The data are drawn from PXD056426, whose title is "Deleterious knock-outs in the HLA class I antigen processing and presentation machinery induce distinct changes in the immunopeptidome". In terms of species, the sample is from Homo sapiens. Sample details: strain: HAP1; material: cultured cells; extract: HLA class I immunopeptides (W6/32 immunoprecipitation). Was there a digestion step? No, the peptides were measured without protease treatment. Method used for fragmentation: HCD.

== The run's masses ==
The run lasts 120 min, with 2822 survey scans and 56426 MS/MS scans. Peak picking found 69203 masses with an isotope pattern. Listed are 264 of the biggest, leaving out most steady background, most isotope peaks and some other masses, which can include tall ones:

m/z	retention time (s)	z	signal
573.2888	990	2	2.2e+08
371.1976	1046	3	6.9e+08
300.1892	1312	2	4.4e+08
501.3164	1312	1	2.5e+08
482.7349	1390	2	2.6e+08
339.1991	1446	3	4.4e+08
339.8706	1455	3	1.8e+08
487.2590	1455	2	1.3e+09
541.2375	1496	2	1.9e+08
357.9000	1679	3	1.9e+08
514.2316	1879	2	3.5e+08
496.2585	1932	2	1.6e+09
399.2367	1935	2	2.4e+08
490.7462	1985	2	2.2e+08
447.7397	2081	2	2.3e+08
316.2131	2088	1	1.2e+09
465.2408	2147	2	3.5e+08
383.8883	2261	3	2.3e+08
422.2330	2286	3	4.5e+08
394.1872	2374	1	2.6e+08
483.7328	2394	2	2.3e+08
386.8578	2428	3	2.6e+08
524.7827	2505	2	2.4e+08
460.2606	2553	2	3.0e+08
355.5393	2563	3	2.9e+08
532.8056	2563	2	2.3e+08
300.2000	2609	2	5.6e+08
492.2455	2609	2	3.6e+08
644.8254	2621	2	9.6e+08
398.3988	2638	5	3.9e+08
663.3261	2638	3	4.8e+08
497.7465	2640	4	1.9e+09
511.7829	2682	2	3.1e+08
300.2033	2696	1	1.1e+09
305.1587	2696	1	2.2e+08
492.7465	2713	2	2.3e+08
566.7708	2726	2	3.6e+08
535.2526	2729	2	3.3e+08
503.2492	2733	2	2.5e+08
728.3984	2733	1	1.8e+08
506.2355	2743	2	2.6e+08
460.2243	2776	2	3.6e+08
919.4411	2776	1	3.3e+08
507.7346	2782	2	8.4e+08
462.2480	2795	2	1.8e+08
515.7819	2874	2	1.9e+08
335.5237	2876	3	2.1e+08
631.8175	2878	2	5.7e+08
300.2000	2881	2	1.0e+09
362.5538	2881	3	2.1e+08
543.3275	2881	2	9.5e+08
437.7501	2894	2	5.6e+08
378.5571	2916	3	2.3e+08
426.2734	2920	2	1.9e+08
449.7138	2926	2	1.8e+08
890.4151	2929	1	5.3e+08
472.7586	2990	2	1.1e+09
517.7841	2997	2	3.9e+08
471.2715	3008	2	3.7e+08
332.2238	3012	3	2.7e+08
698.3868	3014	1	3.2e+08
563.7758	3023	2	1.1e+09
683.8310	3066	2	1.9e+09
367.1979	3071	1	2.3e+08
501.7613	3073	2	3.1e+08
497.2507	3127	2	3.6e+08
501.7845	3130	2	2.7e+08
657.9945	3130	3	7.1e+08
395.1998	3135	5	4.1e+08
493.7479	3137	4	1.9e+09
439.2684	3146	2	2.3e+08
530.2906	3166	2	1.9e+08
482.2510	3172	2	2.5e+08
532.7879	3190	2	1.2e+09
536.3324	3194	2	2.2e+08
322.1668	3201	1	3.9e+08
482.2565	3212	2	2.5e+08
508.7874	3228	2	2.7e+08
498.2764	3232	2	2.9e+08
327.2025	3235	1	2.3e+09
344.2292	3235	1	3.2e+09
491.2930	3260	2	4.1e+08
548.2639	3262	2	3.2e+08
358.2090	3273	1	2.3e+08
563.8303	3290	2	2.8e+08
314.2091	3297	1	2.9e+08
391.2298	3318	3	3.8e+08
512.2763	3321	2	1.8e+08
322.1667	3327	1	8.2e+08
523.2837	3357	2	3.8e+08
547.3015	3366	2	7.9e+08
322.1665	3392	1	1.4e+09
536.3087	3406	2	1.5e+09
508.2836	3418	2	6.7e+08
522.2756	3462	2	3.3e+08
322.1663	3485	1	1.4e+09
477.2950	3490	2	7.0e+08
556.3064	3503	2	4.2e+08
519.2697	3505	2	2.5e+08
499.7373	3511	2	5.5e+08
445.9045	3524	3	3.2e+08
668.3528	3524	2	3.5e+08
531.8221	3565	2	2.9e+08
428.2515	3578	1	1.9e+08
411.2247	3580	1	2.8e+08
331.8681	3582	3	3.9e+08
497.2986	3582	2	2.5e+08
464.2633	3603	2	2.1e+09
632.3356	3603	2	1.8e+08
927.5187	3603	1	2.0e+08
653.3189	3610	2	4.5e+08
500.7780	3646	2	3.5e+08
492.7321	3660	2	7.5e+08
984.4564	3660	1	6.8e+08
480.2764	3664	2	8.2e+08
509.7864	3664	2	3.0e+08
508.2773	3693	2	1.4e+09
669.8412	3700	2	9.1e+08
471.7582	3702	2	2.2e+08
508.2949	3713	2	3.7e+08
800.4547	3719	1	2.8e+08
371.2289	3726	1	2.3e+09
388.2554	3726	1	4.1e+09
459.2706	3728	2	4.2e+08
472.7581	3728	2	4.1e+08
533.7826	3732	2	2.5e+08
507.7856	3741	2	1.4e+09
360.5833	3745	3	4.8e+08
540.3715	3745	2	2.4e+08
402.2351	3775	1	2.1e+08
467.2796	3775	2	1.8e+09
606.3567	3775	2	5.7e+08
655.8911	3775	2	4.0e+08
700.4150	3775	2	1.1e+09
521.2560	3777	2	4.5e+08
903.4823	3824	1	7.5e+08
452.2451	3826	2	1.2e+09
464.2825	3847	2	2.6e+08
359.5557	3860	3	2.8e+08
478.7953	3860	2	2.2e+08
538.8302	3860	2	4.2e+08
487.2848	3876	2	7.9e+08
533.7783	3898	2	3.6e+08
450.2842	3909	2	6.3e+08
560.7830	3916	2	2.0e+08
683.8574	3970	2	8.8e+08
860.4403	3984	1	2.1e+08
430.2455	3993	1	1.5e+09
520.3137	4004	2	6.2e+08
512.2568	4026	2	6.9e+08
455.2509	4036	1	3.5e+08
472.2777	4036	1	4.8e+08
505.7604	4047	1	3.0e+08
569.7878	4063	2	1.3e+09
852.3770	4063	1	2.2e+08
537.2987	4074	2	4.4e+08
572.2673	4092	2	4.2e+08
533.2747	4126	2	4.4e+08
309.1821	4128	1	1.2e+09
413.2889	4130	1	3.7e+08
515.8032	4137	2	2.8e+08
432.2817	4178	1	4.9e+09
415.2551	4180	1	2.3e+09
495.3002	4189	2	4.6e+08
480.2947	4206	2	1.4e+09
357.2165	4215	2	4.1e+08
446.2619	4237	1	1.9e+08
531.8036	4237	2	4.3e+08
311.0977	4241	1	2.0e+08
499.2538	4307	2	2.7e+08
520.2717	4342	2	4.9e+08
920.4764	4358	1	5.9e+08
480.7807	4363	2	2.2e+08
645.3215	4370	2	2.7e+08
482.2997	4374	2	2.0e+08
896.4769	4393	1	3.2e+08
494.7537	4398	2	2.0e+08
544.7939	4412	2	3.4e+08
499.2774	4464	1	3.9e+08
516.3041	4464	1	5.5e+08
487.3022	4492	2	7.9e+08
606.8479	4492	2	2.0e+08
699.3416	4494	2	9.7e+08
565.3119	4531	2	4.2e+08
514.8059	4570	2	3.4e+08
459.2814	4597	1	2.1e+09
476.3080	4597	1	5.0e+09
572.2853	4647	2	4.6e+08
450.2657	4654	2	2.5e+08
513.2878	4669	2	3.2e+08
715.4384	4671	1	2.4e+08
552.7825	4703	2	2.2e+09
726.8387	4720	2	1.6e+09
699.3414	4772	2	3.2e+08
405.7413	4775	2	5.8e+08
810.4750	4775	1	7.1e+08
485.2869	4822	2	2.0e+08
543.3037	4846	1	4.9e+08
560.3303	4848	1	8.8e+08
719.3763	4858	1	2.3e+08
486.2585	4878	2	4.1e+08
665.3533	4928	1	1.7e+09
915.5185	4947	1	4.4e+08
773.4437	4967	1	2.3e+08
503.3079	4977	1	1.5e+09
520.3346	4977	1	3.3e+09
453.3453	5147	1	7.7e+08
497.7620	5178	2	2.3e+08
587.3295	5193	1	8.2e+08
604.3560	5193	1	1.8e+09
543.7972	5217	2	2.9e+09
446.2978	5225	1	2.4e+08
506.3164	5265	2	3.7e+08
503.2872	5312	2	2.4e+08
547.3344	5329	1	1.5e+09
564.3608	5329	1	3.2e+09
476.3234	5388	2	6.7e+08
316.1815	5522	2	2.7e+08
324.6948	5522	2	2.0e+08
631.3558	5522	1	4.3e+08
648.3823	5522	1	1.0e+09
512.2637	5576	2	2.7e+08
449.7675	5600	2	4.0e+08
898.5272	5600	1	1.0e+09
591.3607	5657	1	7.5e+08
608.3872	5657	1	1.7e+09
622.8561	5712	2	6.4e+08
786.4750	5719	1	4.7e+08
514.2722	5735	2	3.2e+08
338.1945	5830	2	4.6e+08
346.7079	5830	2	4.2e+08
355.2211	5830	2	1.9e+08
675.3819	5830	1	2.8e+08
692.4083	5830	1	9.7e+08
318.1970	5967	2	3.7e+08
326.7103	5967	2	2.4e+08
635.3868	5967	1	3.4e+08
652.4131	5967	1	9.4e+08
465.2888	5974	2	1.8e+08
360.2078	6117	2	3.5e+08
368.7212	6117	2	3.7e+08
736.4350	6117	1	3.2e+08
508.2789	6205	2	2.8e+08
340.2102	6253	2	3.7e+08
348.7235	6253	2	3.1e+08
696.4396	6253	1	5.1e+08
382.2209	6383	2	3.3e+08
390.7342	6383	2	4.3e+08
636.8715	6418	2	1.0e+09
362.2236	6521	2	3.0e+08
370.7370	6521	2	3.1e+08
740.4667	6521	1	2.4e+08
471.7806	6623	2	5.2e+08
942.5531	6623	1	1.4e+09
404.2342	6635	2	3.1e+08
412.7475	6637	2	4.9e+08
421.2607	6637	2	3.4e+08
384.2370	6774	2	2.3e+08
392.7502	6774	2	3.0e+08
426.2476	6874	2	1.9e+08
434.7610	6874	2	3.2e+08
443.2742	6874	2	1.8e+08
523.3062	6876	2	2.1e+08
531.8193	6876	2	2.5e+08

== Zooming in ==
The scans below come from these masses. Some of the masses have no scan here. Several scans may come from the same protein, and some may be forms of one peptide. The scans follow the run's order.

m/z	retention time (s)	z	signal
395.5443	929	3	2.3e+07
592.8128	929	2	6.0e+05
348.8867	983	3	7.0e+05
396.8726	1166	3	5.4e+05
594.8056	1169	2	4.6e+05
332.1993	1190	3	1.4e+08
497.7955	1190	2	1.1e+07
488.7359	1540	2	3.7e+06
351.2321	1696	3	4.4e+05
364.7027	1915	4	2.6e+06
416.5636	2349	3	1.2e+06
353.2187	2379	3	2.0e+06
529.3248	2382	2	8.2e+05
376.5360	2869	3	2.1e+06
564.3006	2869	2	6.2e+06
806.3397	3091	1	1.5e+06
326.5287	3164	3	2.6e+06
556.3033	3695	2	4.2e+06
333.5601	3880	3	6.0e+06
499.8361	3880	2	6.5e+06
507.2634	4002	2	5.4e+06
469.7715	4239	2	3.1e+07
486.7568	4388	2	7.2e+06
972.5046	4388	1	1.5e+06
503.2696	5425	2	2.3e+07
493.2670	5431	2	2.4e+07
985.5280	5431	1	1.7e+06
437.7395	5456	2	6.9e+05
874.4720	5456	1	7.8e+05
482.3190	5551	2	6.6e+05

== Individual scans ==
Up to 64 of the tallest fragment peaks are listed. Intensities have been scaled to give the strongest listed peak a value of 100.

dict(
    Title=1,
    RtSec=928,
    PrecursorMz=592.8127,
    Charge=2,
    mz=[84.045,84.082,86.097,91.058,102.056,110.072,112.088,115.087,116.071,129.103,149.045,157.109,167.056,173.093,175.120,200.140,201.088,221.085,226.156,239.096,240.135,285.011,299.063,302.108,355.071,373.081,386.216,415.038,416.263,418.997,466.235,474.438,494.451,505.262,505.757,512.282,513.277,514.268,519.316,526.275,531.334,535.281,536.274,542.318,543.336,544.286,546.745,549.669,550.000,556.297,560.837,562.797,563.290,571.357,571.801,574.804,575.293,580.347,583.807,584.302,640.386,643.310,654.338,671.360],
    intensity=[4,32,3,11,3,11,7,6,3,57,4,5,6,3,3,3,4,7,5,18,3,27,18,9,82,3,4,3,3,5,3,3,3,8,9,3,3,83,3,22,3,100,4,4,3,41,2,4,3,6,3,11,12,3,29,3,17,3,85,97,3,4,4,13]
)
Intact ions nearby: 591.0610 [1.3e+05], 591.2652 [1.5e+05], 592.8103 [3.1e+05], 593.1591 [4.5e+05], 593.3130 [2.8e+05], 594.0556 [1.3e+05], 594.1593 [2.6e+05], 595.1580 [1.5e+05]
Matches:
- REIDERNRP (95%)
Fragment annotation: 84.045: imm(E-H2O) | 86.097: imm(L/I) | 102.056: imm(E) | 112.088: imm(R-NH3) | 116.071: y1 | 386.216: y3 | 505.757: y8-H2O++ | 514.268: b4 | 526.275: b8-H2O++ | 535.281: b8++ | 542.318: y4 | 556.297: internal-ERNR | 583.807: p-H2O++ | 584.302: p-NH3++ | 643.310: b5 | 654.338: y5-NH3 | 671.360: y5

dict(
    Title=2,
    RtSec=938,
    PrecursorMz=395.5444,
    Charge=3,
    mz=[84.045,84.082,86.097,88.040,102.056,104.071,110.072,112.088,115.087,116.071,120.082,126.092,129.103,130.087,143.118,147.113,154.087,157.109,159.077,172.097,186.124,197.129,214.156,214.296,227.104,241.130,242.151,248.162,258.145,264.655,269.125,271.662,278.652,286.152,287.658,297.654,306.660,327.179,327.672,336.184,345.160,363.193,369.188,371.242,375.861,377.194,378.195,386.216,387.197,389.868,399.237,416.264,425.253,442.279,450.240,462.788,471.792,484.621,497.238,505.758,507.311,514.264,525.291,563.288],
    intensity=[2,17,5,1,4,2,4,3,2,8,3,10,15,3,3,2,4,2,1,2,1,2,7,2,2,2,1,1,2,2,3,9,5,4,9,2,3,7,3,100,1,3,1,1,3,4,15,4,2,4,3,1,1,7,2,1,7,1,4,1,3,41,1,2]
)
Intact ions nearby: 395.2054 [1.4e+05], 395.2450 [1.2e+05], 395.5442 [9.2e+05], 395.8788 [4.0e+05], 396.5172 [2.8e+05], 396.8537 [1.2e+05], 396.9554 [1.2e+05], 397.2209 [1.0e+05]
Same neutral mass as scan 1, at another charge and at about the same time. The peaks in common include that scan's b4, y1 and y3.
Matches:
- REIDERNRP (99%)
Fragment annotation: 84.045: imm(E-H2O) | 86.097: imm(L/I) | 88.040: imm(D) | 102.056: imm(E) | 112.088: imm(R-NH3) | 116.071: y1 | 269.125: b2-NH3 | 271.662: y4++ | 286.152: b2 | 327.179: y5-H2O++ | 327.672: y5-NH3++ | 336.184: y5++ | 369.188: y3-NH3 | 371.242: a3 | 386.216: y3 | 389.868: p-NH3+++ | 399.237: b3 | 450.240: y7++ | 497.238: b4-NH3 | 505.758: y8-H2O++ | 514.264: b4 | 525.291: y4-NH3

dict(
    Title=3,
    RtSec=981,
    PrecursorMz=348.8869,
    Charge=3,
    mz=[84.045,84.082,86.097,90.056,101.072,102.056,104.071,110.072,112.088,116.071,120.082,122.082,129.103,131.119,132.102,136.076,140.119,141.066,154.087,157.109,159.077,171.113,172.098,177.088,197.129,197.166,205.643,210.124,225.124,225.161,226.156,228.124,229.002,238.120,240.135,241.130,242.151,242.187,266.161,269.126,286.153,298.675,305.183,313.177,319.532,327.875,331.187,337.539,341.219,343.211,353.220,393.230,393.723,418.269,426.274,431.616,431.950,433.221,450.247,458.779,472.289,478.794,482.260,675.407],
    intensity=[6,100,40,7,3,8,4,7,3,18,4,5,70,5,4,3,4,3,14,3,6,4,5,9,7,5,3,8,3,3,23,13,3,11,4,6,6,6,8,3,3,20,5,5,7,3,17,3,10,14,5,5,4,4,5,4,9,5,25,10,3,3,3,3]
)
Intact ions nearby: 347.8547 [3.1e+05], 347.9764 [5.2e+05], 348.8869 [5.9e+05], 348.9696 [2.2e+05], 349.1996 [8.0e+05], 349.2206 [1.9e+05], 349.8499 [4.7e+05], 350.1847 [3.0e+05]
Matches:
- KLQEKLKSA (99%)
Fragment annotation: 84.045: imm(E-H2O) | 84.082: imm(K-NH3) | 86.097: imm(L/I) | 90.056: y1 | 101.072: imm(Q) | 102.056: imm(E) | 159.077: y2-H2O | 177.088: y2 | 225.161: b2-NH3 | 242.187: b2 | 305.183: y3 | 343.211: p-NH3+++ | 353.220: b3-NH3 | 393.230: y7-H2O++ | 393.723: y7-NH3++ | 418.269: y4 | 426.274: b7-NH3++ | 458.779: y8++ | 482.260: b4-NH3 | 675.407: y6

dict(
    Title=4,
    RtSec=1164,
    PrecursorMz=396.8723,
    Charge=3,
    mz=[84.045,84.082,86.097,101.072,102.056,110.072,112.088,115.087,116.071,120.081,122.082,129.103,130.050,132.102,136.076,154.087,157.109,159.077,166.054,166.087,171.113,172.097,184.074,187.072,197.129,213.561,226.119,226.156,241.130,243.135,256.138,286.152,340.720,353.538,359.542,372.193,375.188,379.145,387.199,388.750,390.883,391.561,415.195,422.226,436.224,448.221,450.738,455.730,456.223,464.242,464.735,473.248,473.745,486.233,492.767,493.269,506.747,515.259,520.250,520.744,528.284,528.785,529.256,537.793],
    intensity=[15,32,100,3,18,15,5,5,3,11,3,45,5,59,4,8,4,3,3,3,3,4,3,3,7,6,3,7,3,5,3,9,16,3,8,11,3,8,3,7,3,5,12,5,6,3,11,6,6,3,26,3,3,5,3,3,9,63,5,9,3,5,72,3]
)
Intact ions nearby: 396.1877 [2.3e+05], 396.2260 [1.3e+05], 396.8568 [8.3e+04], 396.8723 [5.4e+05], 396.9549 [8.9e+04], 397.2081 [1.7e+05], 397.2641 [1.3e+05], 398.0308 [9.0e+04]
Matches:
- REEATRQGEL (99%)
Fragment annotation: 84.045: imm(E-H2O) | 86.097: imm(L/I) | 101.072: imm(Q) | 102.056: imm(E) | 112.088: imm(R-NH3) | 132.102: y1 | 159.077: internal-GE-CO | 187.072: internal-GE | 243.135: y2-H2O | 286.152: b2 | 372.193: b6++ | 387.199: a3 | 415.195: b3 | 436.224: b7++ | 455.730: b8-H2O++ | 456.223: b8-NH3++ | 464.735: b8++ | 486.233: b4 | 520.250: b9-H2O++ | 520.744: b9-NH3++ | 529.256: b9++

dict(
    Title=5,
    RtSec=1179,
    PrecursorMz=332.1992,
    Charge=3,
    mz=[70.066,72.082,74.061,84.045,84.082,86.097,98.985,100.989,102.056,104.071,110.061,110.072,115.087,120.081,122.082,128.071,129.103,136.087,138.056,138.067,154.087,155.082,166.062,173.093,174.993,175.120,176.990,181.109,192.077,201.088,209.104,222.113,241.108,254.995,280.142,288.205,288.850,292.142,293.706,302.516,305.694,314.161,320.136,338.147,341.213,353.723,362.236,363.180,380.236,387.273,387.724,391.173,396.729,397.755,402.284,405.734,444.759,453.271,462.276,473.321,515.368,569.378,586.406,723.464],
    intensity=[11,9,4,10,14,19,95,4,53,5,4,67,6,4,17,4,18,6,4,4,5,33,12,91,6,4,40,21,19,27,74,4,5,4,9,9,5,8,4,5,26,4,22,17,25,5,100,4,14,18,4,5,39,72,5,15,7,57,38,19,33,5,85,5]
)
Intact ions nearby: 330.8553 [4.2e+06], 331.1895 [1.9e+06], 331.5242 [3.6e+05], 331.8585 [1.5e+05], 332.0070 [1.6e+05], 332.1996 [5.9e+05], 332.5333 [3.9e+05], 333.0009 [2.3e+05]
Matches:
- AEAHAKVRL (99%)
Fragment annotation: 72.082: imm(V) | 84.045: imm(E-H2O) | 84.082: imm(K-NH3) | 86.097: imm(L/I) | 102.056: imm(E) | 110.072: imm(H) | 173.093: a2 | 181.109: internal-AH-CO | 201.088: b2 | 209.104: internal-AH | 280.142: internal-AHA | 288.205: y2 | 293.706: y5++ | 320.136: internal-EAH-H2O | 338.147: internal-EAH | 353.723: y6-NH3++ | 362.236: y6++ | 387.273: y3 | 391.173: b4-H2O | 397.755: y7++ | 453.271: y8-H2O++ | 462.276: y8++ | 515.368: y4 | 569.378: y5-NH3 | 586.406: y5 | 723.464: y6

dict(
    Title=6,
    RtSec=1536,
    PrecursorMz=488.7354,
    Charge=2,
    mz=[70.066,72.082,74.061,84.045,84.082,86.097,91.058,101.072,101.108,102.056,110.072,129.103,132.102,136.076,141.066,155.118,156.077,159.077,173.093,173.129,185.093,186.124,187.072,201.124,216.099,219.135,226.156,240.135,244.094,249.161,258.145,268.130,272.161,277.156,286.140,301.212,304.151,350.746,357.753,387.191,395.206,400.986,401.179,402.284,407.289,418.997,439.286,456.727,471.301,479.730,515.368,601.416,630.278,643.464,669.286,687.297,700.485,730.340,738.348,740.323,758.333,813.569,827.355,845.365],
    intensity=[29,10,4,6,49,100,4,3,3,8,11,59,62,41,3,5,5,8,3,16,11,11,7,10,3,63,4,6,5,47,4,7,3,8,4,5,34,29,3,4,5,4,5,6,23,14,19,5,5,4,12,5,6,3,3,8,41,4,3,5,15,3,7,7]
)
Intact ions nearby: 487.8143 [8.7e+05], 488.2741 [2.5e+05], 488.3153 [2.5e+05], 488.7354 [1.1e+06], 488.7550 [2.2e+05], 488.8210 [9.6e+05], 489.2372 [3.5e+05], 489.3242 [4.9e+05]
Matches:
- KEAGDEQSL (90%)
Fragment annotation: 84.045: imm(E-H2O) | 84.082: imm(K-NH3) | 86.097: imm(L/I) | 101.072: imm(Q) | 101.108: a1 | 102.056: imm(E) | 132.102: y1 | 185.093: b4-NH3++ | 201.124: y2-H2O | 219.135: y2 | 240.135: b2-H2O | 244.094: internal-AGD | 258.145: b2 | 479.730: p-H2O++ | 630.278: b6 | 730.340: a7 | 740.323: b7-H2O | 758.333: b7 | 827.355: b8-H2O | 845.365: b8

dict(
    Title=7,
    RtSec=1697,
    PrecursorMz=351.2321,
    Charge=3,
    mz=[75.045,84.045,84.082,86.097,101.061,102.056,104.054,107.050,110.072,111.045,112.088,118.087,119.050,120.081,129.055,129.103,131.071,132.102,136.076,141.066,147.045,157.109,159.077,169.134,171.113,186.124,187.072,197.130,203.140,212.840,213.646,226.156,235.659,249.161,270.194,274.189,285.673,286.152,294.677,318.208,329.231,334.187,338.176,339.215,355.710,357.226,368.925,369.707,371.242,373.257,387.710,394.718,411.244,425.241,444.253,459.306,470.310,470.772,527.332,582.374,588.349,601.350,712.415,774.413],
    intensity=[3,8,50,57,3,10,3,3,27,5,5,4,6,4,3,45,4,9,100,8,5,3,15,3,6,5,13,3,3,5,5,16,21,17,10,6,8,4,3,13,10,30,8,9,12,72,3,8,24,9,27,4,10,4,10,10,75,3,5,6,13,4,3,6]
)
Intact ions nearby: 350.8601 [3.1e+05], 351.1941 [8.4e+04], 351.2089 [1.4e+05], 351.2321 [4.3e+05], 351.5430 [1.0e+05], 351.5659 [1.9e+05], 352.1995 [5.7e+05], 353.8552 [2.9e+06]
Matches:
- RLSPKPVRV (99%)
Fragment annotation: 84.082: imm(K-NH3) | 86.097: imm(L/I) | 112.088: imm(R-NH3) | 118.087: y1 | 235.659: y4++ | 270.194: b2 | 274.189: y2 | 329.231: a3 | 339.215: b3-H2O | 357.226: b3 | 373.257: y3 | 470.310: y4 | 582.374: b5

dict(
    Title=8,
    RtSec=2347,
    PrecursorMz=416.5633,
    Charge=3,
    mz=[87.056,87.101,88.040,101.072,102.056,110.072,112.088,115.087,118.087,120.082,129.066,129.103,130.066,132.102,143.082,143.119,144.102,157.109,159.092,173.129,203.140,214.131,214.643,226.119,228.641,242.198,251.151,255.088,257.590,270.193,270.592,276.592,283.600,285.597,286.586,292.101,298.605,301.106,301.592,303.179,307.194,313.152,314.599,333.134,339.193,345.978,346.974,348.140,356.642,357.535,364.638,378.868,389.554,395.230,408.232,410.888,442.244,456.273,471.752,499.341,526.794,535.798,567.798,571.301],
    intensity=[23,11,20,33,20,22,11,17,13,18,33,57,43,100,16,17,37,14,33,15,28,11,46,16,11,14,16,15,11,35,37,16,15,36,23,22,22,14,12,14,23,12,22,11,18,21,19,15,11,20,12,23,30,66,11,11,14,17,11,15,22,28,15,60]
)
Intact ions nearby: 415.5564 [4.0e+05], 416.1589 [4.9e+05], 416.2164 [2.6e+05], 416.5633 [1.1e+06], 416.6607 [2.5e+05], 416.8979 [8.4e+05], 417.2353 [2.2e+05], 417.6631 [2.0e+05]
Matches:
- RLWDNM[Oxidation]RKL (95%)
Fragment annotation: 87.056: imm(N) | 88.040: imm(D) | 112.088: imm(R-NH3) | 132.102: y1 | 159.092: imm(W) | 228.641: b3++ | 242.198: a2 | 270.193: b2 | 307.194: y5-CH4SO++ | 339.193: y5++ | 395.230: p-CH4SO+++ | 410.888: p-NH3+++ | 456.273: b3 | 571.301: b4

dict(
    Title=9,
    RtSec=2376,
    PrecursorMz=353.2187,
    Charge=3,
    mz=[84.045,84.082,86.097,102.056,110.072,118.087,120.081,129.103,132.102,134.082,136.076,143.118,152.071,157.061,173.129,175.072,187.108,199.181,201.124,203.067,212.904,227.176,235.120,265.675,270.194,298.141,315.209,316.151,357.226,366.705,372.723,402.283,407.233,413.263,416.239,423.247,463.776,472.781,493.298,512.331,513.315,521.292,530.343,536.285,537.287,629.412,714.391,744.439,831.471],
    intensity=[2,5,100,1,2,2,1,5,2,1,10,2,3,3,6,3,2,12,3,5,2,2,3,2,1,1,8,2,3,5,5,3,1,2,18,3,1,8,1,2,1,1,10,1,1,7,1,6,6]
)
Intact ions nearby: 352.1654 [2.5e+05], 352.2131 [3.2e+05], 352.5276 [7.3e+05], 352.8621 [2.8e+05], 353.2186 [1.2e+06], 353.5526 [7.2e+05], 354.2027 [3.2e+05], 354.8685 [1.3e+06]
Matches:
- ILSDVQRKV (99%)
Fragment annotation: 84.045: imm(Q-NH3) | 84.082: imm(K-NH3) | 86.097: imm(L/I) | 118.087: y1 | 173.129: internal-LS-CO | 175.072: internal-SD-CO | 199.181: a2 | 201.124: internal-LS | 203.067: internal-SD | 227.176: b2 | 265.675: y4++ | 298.141: internal-LSD-H2O | 315.209: y5++ | 316.151: internal-LSD | 372.723: y6++ | 402.283: y3 | 407.233: y7-H2O++ | 413.263: internal-QRK | 416.239: y7++ | 463.776: y8-H2O++ | 472.781: y8++ | 512.331: y4-H2O | 513.315: y4-NH3 | 530.343: y4 | 629.412: y5 | 744.439: y6 | 831.471: y7

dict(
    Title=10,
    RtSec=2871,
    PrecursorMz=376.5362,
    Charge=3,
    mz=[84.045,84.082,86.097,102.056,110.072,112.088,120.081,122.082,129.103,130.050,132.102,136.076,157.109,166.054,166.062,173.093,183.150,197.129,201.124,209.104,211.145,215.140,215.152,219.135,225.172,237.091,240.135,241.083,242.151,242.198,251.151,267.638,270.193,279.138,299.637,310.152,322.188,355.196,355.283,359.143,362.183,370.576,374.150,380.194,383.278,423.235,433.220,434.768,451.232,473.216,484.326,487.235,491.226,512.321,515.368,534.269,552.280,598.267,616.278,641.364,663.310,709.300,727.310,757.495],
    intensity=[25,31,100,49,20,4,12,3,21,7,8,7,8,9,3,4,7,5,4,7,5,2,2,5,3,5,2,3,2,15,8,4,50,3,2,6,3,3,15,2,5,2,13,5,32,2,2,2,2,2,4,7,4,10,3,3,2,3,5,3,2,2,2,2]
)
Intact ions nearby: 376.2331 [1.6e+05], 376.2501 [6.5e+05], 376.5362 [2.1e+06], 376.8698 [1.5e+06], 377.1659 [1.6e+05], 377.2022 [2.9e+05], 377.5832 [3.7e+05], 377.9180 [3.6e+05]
Matches:
- RLLEEIHAM[Oxidation] (99%)
Fragment annotation: 84.045: imm(E-H2O) | 86.097: imm(L/I) | 102.056: imm(E) | 110.072: imm(H) | 112.088: imm(R-NH3) | 166.054: y1 | 173.093: y2-CH4SO | 209.104: internal-HA | 237.091: y2 | 242.198: a2 | 251.151: internal-IH | 270.193: b2 | 299.637: y5-H2O++ | 310.152: y3-CH4SO | 322.188: internal-IHA | 355.283: a3 | 362.183: internal-EIH-H2O | 374.150: y3 | 380.194: internal-EIH | 383.278: b3 | 423.235: y4-CH4SO | 451.232: internal-EIHA | 484.326: a4 | 487.235: y4 | 512.321: b4 | 552.280: y5-CH4SO | 598.267: y5-H2O | 616.278: y5 | 641.364: b5 | 727.310: y6-H2O

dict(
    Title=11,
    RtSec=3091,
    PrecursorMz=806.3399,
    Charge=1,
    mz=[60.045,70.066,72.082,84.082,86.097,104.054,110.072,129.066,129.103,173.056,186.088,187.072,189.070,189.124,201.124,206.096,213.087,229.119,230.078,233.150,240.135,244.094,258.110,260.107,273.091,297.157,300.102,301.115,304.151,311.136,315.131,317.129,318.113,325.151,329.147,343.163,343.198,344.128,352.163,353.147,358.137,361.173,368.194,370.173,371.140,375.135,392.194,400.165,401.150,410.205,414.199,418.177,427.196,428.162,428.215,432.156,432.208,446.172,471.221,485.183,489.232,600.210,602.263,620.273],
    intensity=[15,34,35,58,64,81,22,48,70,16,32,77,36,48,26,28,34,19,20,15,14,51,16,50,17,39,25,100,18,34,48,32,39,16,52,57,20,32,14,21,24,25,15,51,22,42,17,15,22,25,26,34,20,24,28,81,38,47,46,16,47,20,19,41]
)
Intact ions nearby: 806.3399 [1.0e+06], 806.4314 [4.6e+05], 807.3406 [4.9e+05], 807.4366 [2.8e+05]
Matches:
- GEMGAGDGL (99%)
Fragment annotation: 86.097: imm(L/I) | 104.054: imm(M) | 186.088: internal-GAG | 187.072: b2 | 189.124: y2 | 230.078: internal-GDG | 244.094: internal-AGD | 260.107: internal-MGA | 301.115: internal-GAGD | 304.151: y3 | 317.129: internal-MGAG | 318.113: b3 | 343.163: y4-H2O | 361.173: y4 | 375.135: b4 | 414.199: y5-H2O | 418.177: a5 | 428.162: b5-H2O | 432.208: y5 | 446.172: b5 | 471.221: y6-H2O | 485.183: b6-H2O | 489.232: y6 | 600.210: b7-H2O | 602.263: y7-H2O | 620.273: y7

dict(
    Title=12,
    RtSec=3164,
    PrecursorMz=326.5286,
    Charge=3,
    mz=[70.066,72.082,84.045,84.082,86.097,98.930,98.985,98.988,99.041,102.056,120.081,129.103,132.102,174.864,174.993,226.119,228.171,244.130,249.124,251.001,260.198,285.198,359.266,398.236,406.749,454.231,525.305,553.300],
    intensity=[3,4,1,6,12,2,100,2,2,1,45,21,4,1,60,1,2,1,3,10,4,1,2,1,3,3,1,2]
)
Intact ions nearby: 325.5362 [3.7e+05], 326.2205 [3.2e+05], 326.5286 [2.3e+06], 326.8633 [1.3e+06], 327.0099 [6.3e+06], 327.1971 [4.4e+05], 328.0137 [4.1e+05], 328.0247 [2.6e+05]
Matches:
- FEDKVVKL (75%)
- KDVFDLKI (15%)
- something else (10%)
Fragment annotation for the first candidate: 72.082: imm(V) | 84.045: imm(E-H2O) | 84.082: imm(K-NH3) | 86.097: imm(L/I) | 102.056: imm(E) | 120.081: imm(F) | 132.102: y1 | 249.124: a2 | 260.198: y2 | 359.266: y3 | 406.749: y7-H2O++

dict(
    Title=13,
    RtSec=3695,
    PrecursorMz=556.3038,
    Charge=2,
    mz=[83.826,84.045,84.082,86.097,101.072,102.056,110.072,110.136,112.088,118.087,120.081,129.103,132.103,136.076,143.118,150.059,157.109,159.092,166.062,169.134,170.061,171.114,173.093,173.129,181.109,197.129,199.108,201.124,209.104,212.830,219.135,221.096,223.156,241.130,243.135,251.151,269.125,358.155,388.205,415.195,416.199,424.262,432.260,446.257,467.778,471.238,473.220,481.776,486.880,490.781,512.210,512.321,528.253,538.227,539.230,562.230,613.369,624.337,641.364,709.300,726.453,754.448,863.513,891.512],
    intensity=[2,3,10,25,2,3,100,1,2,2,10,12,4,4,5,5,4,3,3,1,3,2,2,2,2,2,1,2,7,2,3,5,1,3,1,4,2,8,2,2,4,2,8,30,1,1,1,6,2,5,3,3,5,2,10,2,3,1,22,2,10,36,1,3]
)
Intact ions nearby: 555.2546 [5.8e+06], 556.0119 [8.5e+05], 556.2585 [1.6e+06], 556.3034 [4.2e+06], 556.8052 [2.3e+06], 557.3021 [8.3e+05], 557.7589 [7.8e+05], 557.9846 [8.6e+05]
Relative to scan 10, this peptide measures about 15.99 Da lighter. The peaks in common include scan 10's b4 and b5. Shifted by that mass: scan 10's y1 to 150.059, y2 to 221.096, y3 to 358.155, y4 to 471.238.
Matches:
- RLLEEIHAM (98%)
Fragment annotation: 84.045: imm(E-H2O) | 86.097: imm(L/I) | 102.056: imm(E) | 110.072: imm(H) | 112.088: imm(R-NH3) | 150.059: y1 | 181.109: internal-HA-CO | 209.104: internal-HA | 221.096: y2 | 223.156: internal-IH-CO | 243.135: internal-LE | 251.151: internal-IH | 358.155: y3 | 446.257: b7++ | 471.238: y4 | 481.776: b8++ | 512.321: b4 | 613.369: a5 | 624.337: b5-NH3 | 641.364: b5 | 726.453: a6 | 754.448: b6 | 863.513: a7 | 891.512: b7

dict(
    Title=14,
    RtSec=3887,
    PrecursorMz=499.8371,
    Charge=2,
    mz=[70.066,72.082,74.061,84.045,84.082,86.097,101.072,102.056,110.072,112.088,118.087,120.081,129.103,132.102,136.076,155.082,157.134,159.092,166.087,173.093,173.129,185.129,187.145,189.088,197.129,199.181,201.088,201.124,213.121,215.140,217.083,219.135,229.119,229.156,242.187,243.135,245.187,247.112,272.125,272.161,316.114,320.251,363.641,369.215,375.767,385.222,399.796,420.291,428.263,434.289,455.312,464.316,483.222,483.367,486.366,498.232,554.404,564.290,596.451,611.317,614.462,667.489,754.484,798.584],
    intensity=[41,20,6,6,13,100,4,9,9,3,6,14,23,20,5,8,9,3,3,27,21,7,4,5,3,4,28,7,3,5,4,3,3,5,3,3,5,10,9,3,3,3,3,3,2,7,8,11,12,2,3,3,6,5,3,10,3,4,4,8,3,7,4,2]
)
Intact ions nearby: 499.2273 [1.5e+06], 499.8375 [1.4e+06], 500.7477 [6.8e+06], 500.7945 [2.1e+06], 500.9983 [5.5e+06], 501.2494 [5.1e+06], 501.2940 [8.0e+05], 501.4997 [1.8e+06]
Matches:
- AEALKKLIL (99%)
Fragment annotation: 84.045: imm(E-H2O) | 84.082: imm(K-NH3) | 86.097: imm(L/I) | 102.056: imm(E) | 132.102: y1 | 173.093: a2 | 201.088: b2 | 245.187: y2 | 272.125: b3 | 399.796: y7++ | 434.289: b8++ | 455.312: y8-H2O++ | 464.316: y8++ | 483.367: internal-LKKL | 486.366: y4 | 614.462: y5 | 754.484: b7 | 798.584: y7

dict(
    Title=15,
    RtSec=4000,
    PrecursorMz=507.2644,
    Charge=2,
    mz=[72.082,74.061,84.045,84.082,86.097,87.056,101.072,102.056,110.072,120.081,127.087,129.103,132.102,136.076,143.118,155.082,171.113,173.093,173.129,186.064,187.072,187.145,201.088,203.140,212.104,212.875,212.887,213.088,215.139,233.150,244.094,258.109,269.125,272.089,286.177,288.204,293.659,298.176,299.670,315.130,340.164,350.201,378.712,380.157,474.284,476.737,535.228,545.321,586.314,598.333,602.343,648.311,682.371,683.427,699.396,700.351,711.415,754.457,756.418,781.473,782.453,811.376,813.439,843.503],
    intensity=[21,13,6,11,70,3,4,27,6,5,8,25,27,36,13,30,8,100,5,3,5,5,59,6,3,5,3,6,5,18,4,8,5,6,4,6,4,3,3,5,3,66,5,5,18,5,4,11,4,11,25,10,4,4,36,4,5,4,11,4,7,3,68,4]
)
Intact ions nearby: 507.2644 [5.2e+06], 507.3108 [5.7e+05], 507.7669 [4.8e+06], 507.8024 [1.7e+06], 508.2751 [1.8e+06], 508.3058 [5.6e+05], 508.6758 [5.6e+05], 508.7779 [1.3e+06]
Matches:
- AEGGPGAWRL (99%)
Fragment annotation: 84.045: imm(E-H2O) | 86.097: imm(L/I) | 102.056: imm(E) | 127.087: internal-GP-CO | 132.102: y1 | 155.082: internal-GP | 173.093: a2 | 187.072: internal-EG | 201.088: b2 | 212.104: internal-GGP | 244.094: internal-EGG | 258.109: b3 | 269.125: internal-GGPG | 288.204: y2 | 315.130: b4 | 350.201: y6++ | 378.712: y7++ | 474.284: y3 | 545.321: y4 | 602.343: y5 | 682.371: y6-NH3 | 699.396: y6 | 756.418: y7 | 813.439: y8

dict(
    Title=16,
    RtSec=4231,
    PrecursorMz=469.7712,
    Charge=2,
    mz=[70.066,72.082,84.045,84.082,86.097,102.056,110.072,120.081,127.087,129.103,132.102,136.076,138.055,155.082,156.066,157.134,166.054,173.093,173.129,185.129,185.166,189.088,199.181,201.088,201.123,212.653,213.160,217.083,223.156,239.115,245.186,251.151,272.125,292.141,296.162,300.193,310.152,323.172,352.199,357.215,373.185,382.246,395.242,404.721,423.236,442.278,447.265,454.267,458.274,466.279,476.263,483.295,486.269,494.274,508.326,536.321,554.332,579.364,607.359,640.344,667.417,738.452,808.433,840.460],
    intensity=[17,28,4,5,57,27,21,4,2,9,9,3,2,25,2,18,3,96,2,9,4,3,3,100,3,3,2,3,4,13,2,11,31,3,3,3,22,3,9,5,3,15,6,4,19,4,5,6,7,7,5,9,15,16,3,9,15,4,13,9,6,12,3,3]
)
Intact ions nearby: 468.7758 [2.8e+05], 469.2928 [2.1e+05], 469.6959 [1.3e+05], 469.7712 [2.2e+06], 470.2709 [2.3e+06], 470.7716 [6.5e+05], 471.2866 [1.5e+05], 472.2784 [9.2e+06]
Matches:
- AEALATHIL (99%)
Fragment annotation: 84.045: imm(E-H2O) | 86.097: imm(L/I) | 102.056: imm(E) | 110.072: imm(H) | 132.102: y1 | 157.134: internal-AL-CO | 173.093: a2 | 185.129: internal-AL | 201.088: b2 | 223.156: internal-HI-CO | 239.115: internal-TH | 245.186: y2 | 251.151: internal-HI | 272.125: b3 | 292.141: internal-ATH-H2O | 310.152: internal-ATH | 352.199: internal-THI | 357.215: internal-ALAT | 382.246: y3 | 423.236: internal-LATH | 483.295: y4 | 536.321: y5-H2O | 554.332: y5 | 667.417: y6 | 738.452: y7

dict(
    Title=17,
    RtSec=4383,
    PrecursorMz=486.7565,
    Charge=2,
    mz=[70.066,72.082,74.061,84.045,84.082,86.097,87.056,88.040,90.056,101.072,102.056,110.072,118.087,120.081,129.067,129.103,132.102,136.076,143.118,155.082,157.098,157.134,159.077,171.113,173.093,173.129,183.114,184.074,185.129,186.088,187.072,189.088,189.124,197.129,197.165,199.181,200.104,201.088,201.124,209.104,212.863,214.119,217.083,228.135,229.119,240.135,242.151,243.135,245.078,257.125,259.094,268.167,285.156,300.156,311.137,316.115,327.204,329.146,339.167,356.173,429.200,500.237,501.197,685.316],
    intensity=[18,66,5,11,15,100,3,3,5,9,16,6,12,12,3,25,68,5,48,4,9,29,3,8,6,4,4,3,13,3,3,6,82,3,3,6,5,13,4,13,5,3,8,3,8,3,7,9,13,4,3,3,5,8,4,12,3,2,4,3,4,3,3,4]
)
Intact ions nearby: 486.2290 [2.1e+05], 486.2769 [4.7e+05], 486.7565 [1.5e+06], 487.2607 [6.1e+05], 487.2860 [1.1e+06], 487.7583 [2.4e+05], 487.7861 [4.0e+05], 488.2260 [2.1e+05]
Matches:
- ALDEAQGVGL (99%)
Fragment annotation: 72.082: imm(V) | 84.045: imm(E-H2O) | 86.097: imm(L/I) | 88.040: imm(D) | 101.072: imm(Q) | 102.056: imm(E) | 129.103: internal-GV-CO | 132.102: y1 | 157.098: internal-GV | 157.134: a2 | 171.113: y2-H2O | 173.093: internal-EA-CO | 185.129: b2 | 186.088: internal-QG | 189.124: y2 | 200.104: internal-AQ | 201.088: internal-EA | 201.124: internal-LD-CO | 214.119: internal-GVG | 217.083: internal-DE-CO | 229.119: internal-LD | 245.078: internal-DE | 257.125: internal-AQG | 285.156: internal-QGV | 300.156: b3 | 311.137: internal-EAQ-H2O | 316.115: internal-DEA | 327.204: y4-H2O | 329.146: internal-EAQ | 429.200: b4 | 500.237: b5 | 685.316: b7

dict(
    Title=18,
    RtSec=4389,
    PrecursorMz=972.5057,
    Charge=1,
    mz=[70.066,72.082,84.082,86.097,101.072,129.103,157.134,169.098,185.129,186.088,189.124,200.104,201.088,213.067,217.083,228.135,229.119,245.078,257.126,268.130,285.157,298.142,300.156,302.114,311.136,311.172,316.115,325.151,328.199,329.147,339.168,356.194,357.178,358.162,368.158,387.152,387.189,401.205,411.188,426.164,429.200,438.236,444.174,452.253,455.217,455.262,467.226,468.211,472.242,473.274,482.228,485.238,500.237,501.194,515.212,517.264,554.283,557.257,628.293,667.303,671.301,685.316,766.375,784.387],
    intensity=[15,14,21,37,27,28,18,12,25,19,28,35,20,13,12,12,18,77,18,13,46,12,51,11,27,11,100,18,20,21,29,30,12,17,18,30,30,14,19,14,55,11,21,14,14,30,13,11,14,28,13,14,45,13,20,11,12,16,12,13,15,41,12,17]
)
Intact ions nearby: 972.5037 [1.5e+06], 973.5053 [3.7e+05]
Same neutral mass as scan 17, at another charge and at about the same time. Recurring here: that scan's b2, b3, b4, b5, b7 and y2.
Matches:
- ALDEAQGVGL (99%)
Fragment annotation: 72.082: imm(V) | 86.097: imm(L/I) | 101.072: imm(Q) | 157.134: a2 | 185.129: b2 | 189.124: y2 | 257.126: internal-AQG | 285.157: internal-QGV | 300.156: b3 | 311.136: internal-EAQ-H2O | 316.115: internal-DEA | 329.147: internal-EAQ | 356.194: internal-AQGV | 358.162: internal-LDE | 401.205: a4 | 429.200: b4 | 444.174: internal-DEAQ | 472.242: a5 | 473.274: y5 | 482.228: b5-H2O | 500.237: b5 | 628.293: b6 | 667.303: b7-H2O | 685.316: b7 | 766.375: b8-H2O | 784.387: b8

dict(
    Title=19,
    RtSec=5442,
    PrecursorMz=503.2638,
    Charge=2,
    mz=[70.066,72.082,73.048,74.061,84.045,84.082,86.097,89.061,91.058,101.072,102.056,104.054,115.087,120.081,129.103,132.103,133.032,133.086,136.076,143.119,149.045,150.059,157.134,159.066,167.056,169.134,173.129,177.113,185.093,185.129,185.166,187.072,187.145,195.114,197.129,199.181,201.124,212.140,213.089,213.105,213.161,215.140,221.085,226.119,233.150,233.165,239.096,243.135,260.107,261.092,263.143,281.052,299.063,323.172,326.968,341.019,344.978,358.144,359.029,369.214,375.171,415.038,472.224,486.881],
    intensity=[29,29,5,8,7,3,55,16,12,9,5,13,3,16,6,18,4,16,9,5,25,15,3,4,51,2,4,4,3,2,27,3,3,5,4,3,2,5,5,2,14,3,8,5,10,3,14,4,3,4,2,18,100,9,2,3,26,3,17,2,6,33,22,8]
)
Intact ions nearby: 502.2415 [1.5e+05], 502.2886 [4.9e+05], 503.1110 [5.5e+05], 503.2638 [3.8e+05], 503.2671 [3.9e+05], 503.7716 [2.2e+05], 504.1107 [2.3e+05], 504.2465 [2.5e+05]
Matches:
- VLFSSPPQM (90%)
Fragment annotation: 70.066: imm(P) | 72.082: imm(V) | 84.045: imm(Q-NH3) | 86.097: imm(L/I) | 101.072: imm(Q) | 104.054: imm(M) | 120.081: imm(F) | 150.059: y1 | 185.166: a2 | 213.161: b2 | 260.107: y2-H2O | 261.092: y2-NH3 | 323.172: internal-PPQ | 358.144: y3-NH3 | 375.171: y3 | 472.224: y4

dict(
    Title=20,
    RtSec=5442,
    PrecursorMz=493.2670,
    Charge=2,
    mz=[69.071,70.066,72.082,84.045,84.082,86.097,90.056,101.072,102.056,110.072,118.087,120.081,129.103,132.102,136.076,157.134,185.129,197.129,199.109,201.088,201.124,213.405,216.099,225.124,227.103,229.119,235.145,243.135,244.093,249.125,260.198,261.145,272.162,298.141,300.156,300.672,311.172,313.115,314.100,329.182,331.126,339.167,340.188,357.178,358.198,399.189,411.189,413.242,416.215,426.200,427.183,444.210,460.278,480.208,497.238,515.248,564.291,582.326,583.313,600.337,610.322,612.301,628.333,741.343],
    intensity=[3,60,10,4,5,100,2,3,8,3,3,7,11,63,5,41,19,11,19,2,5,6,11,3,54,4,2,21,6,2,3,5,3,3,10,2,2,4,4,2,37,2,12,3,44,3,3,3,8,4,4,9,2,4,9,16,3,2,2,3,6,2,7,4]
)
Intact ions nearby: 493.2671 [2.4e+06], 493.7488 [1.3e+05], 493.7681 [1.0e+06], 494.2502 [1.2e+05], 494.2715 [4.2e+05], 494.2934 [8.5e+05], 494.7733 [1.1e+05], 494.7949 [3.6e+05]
Matches:
- ALSQDIPEI (95%)
Fragment annotation: 70.066: imm(P) | 84.045: imm(E-H2O) | 86.097: imm(L/I) | 101.072: imm(Q) | 102.056: imm(E) | 132.102: y1 | 157.134: a2 | 185.129: b2 | 199.109: internal-PE-CO | 201.124: internal-LS | 216.099: internal-SQ | 227.103: internal-PE | 229.119: internal-DI | 243.135: y2-H2O | 244.093: internal-QD | 261.145: y2 | 272.162: b3 | 311.172: internal-LSQ-H2O | 313.115: internal-SQD-H2O | 329.182: internal-LSQ | 331.126: internal-SQD | 340.188: y3-H2O | 357.178: internal-QDI | 358.198: y3 | 444.210: internal-LSQD | 497.238: b5-H2O | 515.248: b5 | 600.337: a6 | 610.322: b6-H2O | 628.333: b6

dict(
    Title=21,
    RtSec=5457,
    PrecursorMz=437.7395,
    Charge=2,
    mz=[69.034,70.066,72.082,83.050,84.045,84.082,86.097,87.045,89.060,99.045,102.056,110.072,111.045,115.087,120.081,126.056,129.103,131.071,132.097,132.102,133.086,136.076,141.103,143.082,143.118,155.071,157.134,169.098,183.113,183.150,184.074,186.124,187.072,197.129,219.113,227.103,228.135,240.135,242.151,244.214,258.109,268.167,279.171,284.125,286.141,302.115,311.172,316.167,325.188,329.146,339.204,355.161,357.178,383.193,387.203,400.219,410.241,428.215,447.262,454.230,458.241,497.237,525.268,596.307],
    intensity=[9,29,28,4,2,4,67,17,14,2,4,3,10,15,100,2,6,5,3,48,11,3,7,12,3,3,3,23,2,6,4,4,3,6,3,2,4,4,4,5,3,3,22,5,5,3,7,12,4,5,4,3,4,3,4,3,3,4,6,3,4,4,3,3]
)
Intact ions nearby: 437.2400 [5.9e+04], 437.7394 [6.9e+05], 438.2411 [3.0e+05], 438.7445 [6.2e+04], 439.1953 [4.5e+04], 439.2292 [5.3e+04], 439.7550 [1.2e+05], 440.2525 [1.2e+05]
Matches:
- AAVGEPAFL (95%)
Fragment annotation: 70.066: imm(P) | 72.082: imm(V) | 84.045: imm(E-H2O) | 86.097: imm(L/I) | 102.056: imm(E) | 115.087: a2 | 120.081: imm(F) | 132.102: y1 | 141.103: internal-PA-CO | 143.082: b2 | 169.098: internal-PA | 187.072: internal-GE | 219.113: internal-AF | 227.103: internal-EP | 228.135: internal-AVG | 242.151: b3 | 279.171: y2 | 284.125: internal-GEP | 286.141: internal-VGE | 316.167: internal-PAF | 355.161: internal-GEPA | 357.178: internal-AVGE | 383.193: internal-VGEP | 400.219: a5 | 428.215: b5 | 447.262: y4 | 525.268: b6 | 596.307: b7

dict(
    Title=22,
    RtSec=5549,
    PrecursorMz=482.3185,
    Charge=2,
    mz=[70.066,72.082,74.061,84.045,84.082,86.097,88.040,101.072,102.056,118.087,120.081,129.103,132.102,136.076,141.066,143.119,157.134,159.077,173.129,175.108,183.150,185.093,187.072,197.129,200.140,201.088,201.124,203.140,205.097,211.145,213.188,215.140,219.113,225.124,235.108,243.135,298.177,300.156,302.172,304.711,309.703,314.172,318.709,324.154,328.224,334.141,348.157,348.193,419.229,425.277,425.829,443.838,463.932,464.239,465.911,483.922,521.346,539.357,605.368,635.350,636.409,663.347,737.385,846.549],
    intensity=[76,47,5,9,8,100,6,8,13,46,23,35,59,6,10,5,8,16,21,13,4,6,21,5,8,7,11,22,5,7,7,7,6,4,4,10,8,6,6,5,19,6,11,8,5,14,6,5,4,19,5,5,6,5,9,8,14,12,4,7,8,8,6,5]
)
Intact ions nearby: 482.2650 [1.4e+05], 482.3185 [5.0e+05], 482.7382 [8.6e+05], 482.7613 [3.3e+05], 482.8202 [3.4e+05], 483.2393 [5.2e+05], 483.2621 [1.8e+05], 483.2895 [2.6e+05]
Matches:
- KLPLSPPLV (90%)
Fragment annotation: 70.066: imm(P) | 72.082: imm(V) | 84.082: imm(K-NH3) | 86.097: imm(L/I) | 118.087: y1 | 173.129: internal-LS-CO | 183.150: internal-LP-CO | 185.093: internal-SP | 201.124: internal-LS | 211.145: internal-LP | 298.177: internal-PLS | 309.703: b6-H2O++ | 318.709: b6++ | 328.224: y3 | 425.277: y4 | 521.346: b5-H2O | 539.357: b5 | 605.368: internal-PLSPPL | 636.409: b6 | 846.549: b8

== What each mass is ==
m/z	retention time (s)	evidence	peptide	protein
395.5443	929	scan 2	REIDERNRP	SF3B1
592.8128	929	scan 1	REIDERNRP	SF3B1
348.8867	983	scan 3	KLQEKLKSA	CEP350
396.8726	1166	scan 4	REEATRQGEL	CPSF1
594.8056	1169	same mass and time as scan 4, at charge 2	REEATRQGEL	CPSF1
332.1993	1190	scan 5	AEAHAKVRL	MCM4
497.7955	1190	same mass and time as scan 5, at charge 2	AEAHAKVRL	MCM4
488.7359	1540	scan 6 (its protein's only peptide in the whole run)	KEAGDEQSL	ASIC4 (rests on one peptide)
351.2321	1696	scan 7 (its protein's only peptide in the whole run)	RLSPKPVRV	PLEKHF1 (rests on one peptide)
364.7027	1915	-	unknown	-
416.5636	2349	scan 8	RLWDNM[Oxidation]RKL	FBH1
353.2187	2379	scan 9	ILSDVQRKV	EDC4
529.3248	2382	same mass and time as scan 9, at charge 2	ILSDVQRKV	EDC4
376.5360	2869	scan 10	RLLEEIHAM[Oxidation]	SRFBP1
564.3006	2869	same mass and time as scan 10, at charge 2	RLLEEIHAM[Oxidation]	SRFBP1
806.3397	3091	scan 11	GEMGAGDGL	CDC42SE1
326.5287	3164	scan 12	FEDKVVKL (uncertain)	AKAP11, if the peptide is right
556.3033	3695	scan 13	RLLEEIHAM	SRFBP1
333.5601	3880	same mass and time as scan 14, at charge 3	AEALKKLIL	MCM4
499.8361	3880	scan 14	AEALKKLIL	MCM4
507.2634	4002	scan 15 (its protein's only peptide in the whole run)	AEGGPGAWRL	RMI2 (rests on one peptide)
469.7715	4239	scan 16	AEALATHIL	AKAP11
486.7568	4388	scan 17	ALDEAQGVGL	SF3B1
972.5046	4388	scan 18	ALDEAQGVGL	SF3B1
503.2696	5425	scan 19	VLFSSPPQM	MCM4
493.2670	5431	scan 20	ALSQDIPEI	EDC4
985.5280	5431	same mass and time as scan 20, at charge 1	ALSQDIPEI	EDC4
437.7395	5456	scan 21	AAVGEPAFL	CPSF1
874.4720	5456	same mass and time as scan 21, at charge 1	AAVGEPAFL	CPSF1
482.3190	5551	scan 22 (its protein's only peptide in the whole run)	KLPLSPPLV	MOCS2 (rests on one peptide)

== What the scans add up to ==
- Scans 1, 2, 17 and 18: 2 peptides of Splicing factor 3B subunit 1 (SF3B1, O75533). These scans cover residues 24-33 and 390-398 of its 1304 residues.
- Scans 4 and 21: 2 peptides of Cleavage and polyadenylation specificity factor subunit 1 (CPSF1, Q10570). These scans cover residues 478-486 and 834-843 of its 1443 residues.
- Scans 5, 14 and 19: 3 peptides of DNA replication licensing factor MCM4 (MCM4, P33991). These scans cover residues 67-75, 741-749 and 802-810 of its 863 residues.
- Scans 9 and 20: 2 peptides of Enhancer of mRNA-decapping protein 4 (EDC4, Q6P2E9). These scans cover residues 422-430 and 739-747 of its 1401 residues.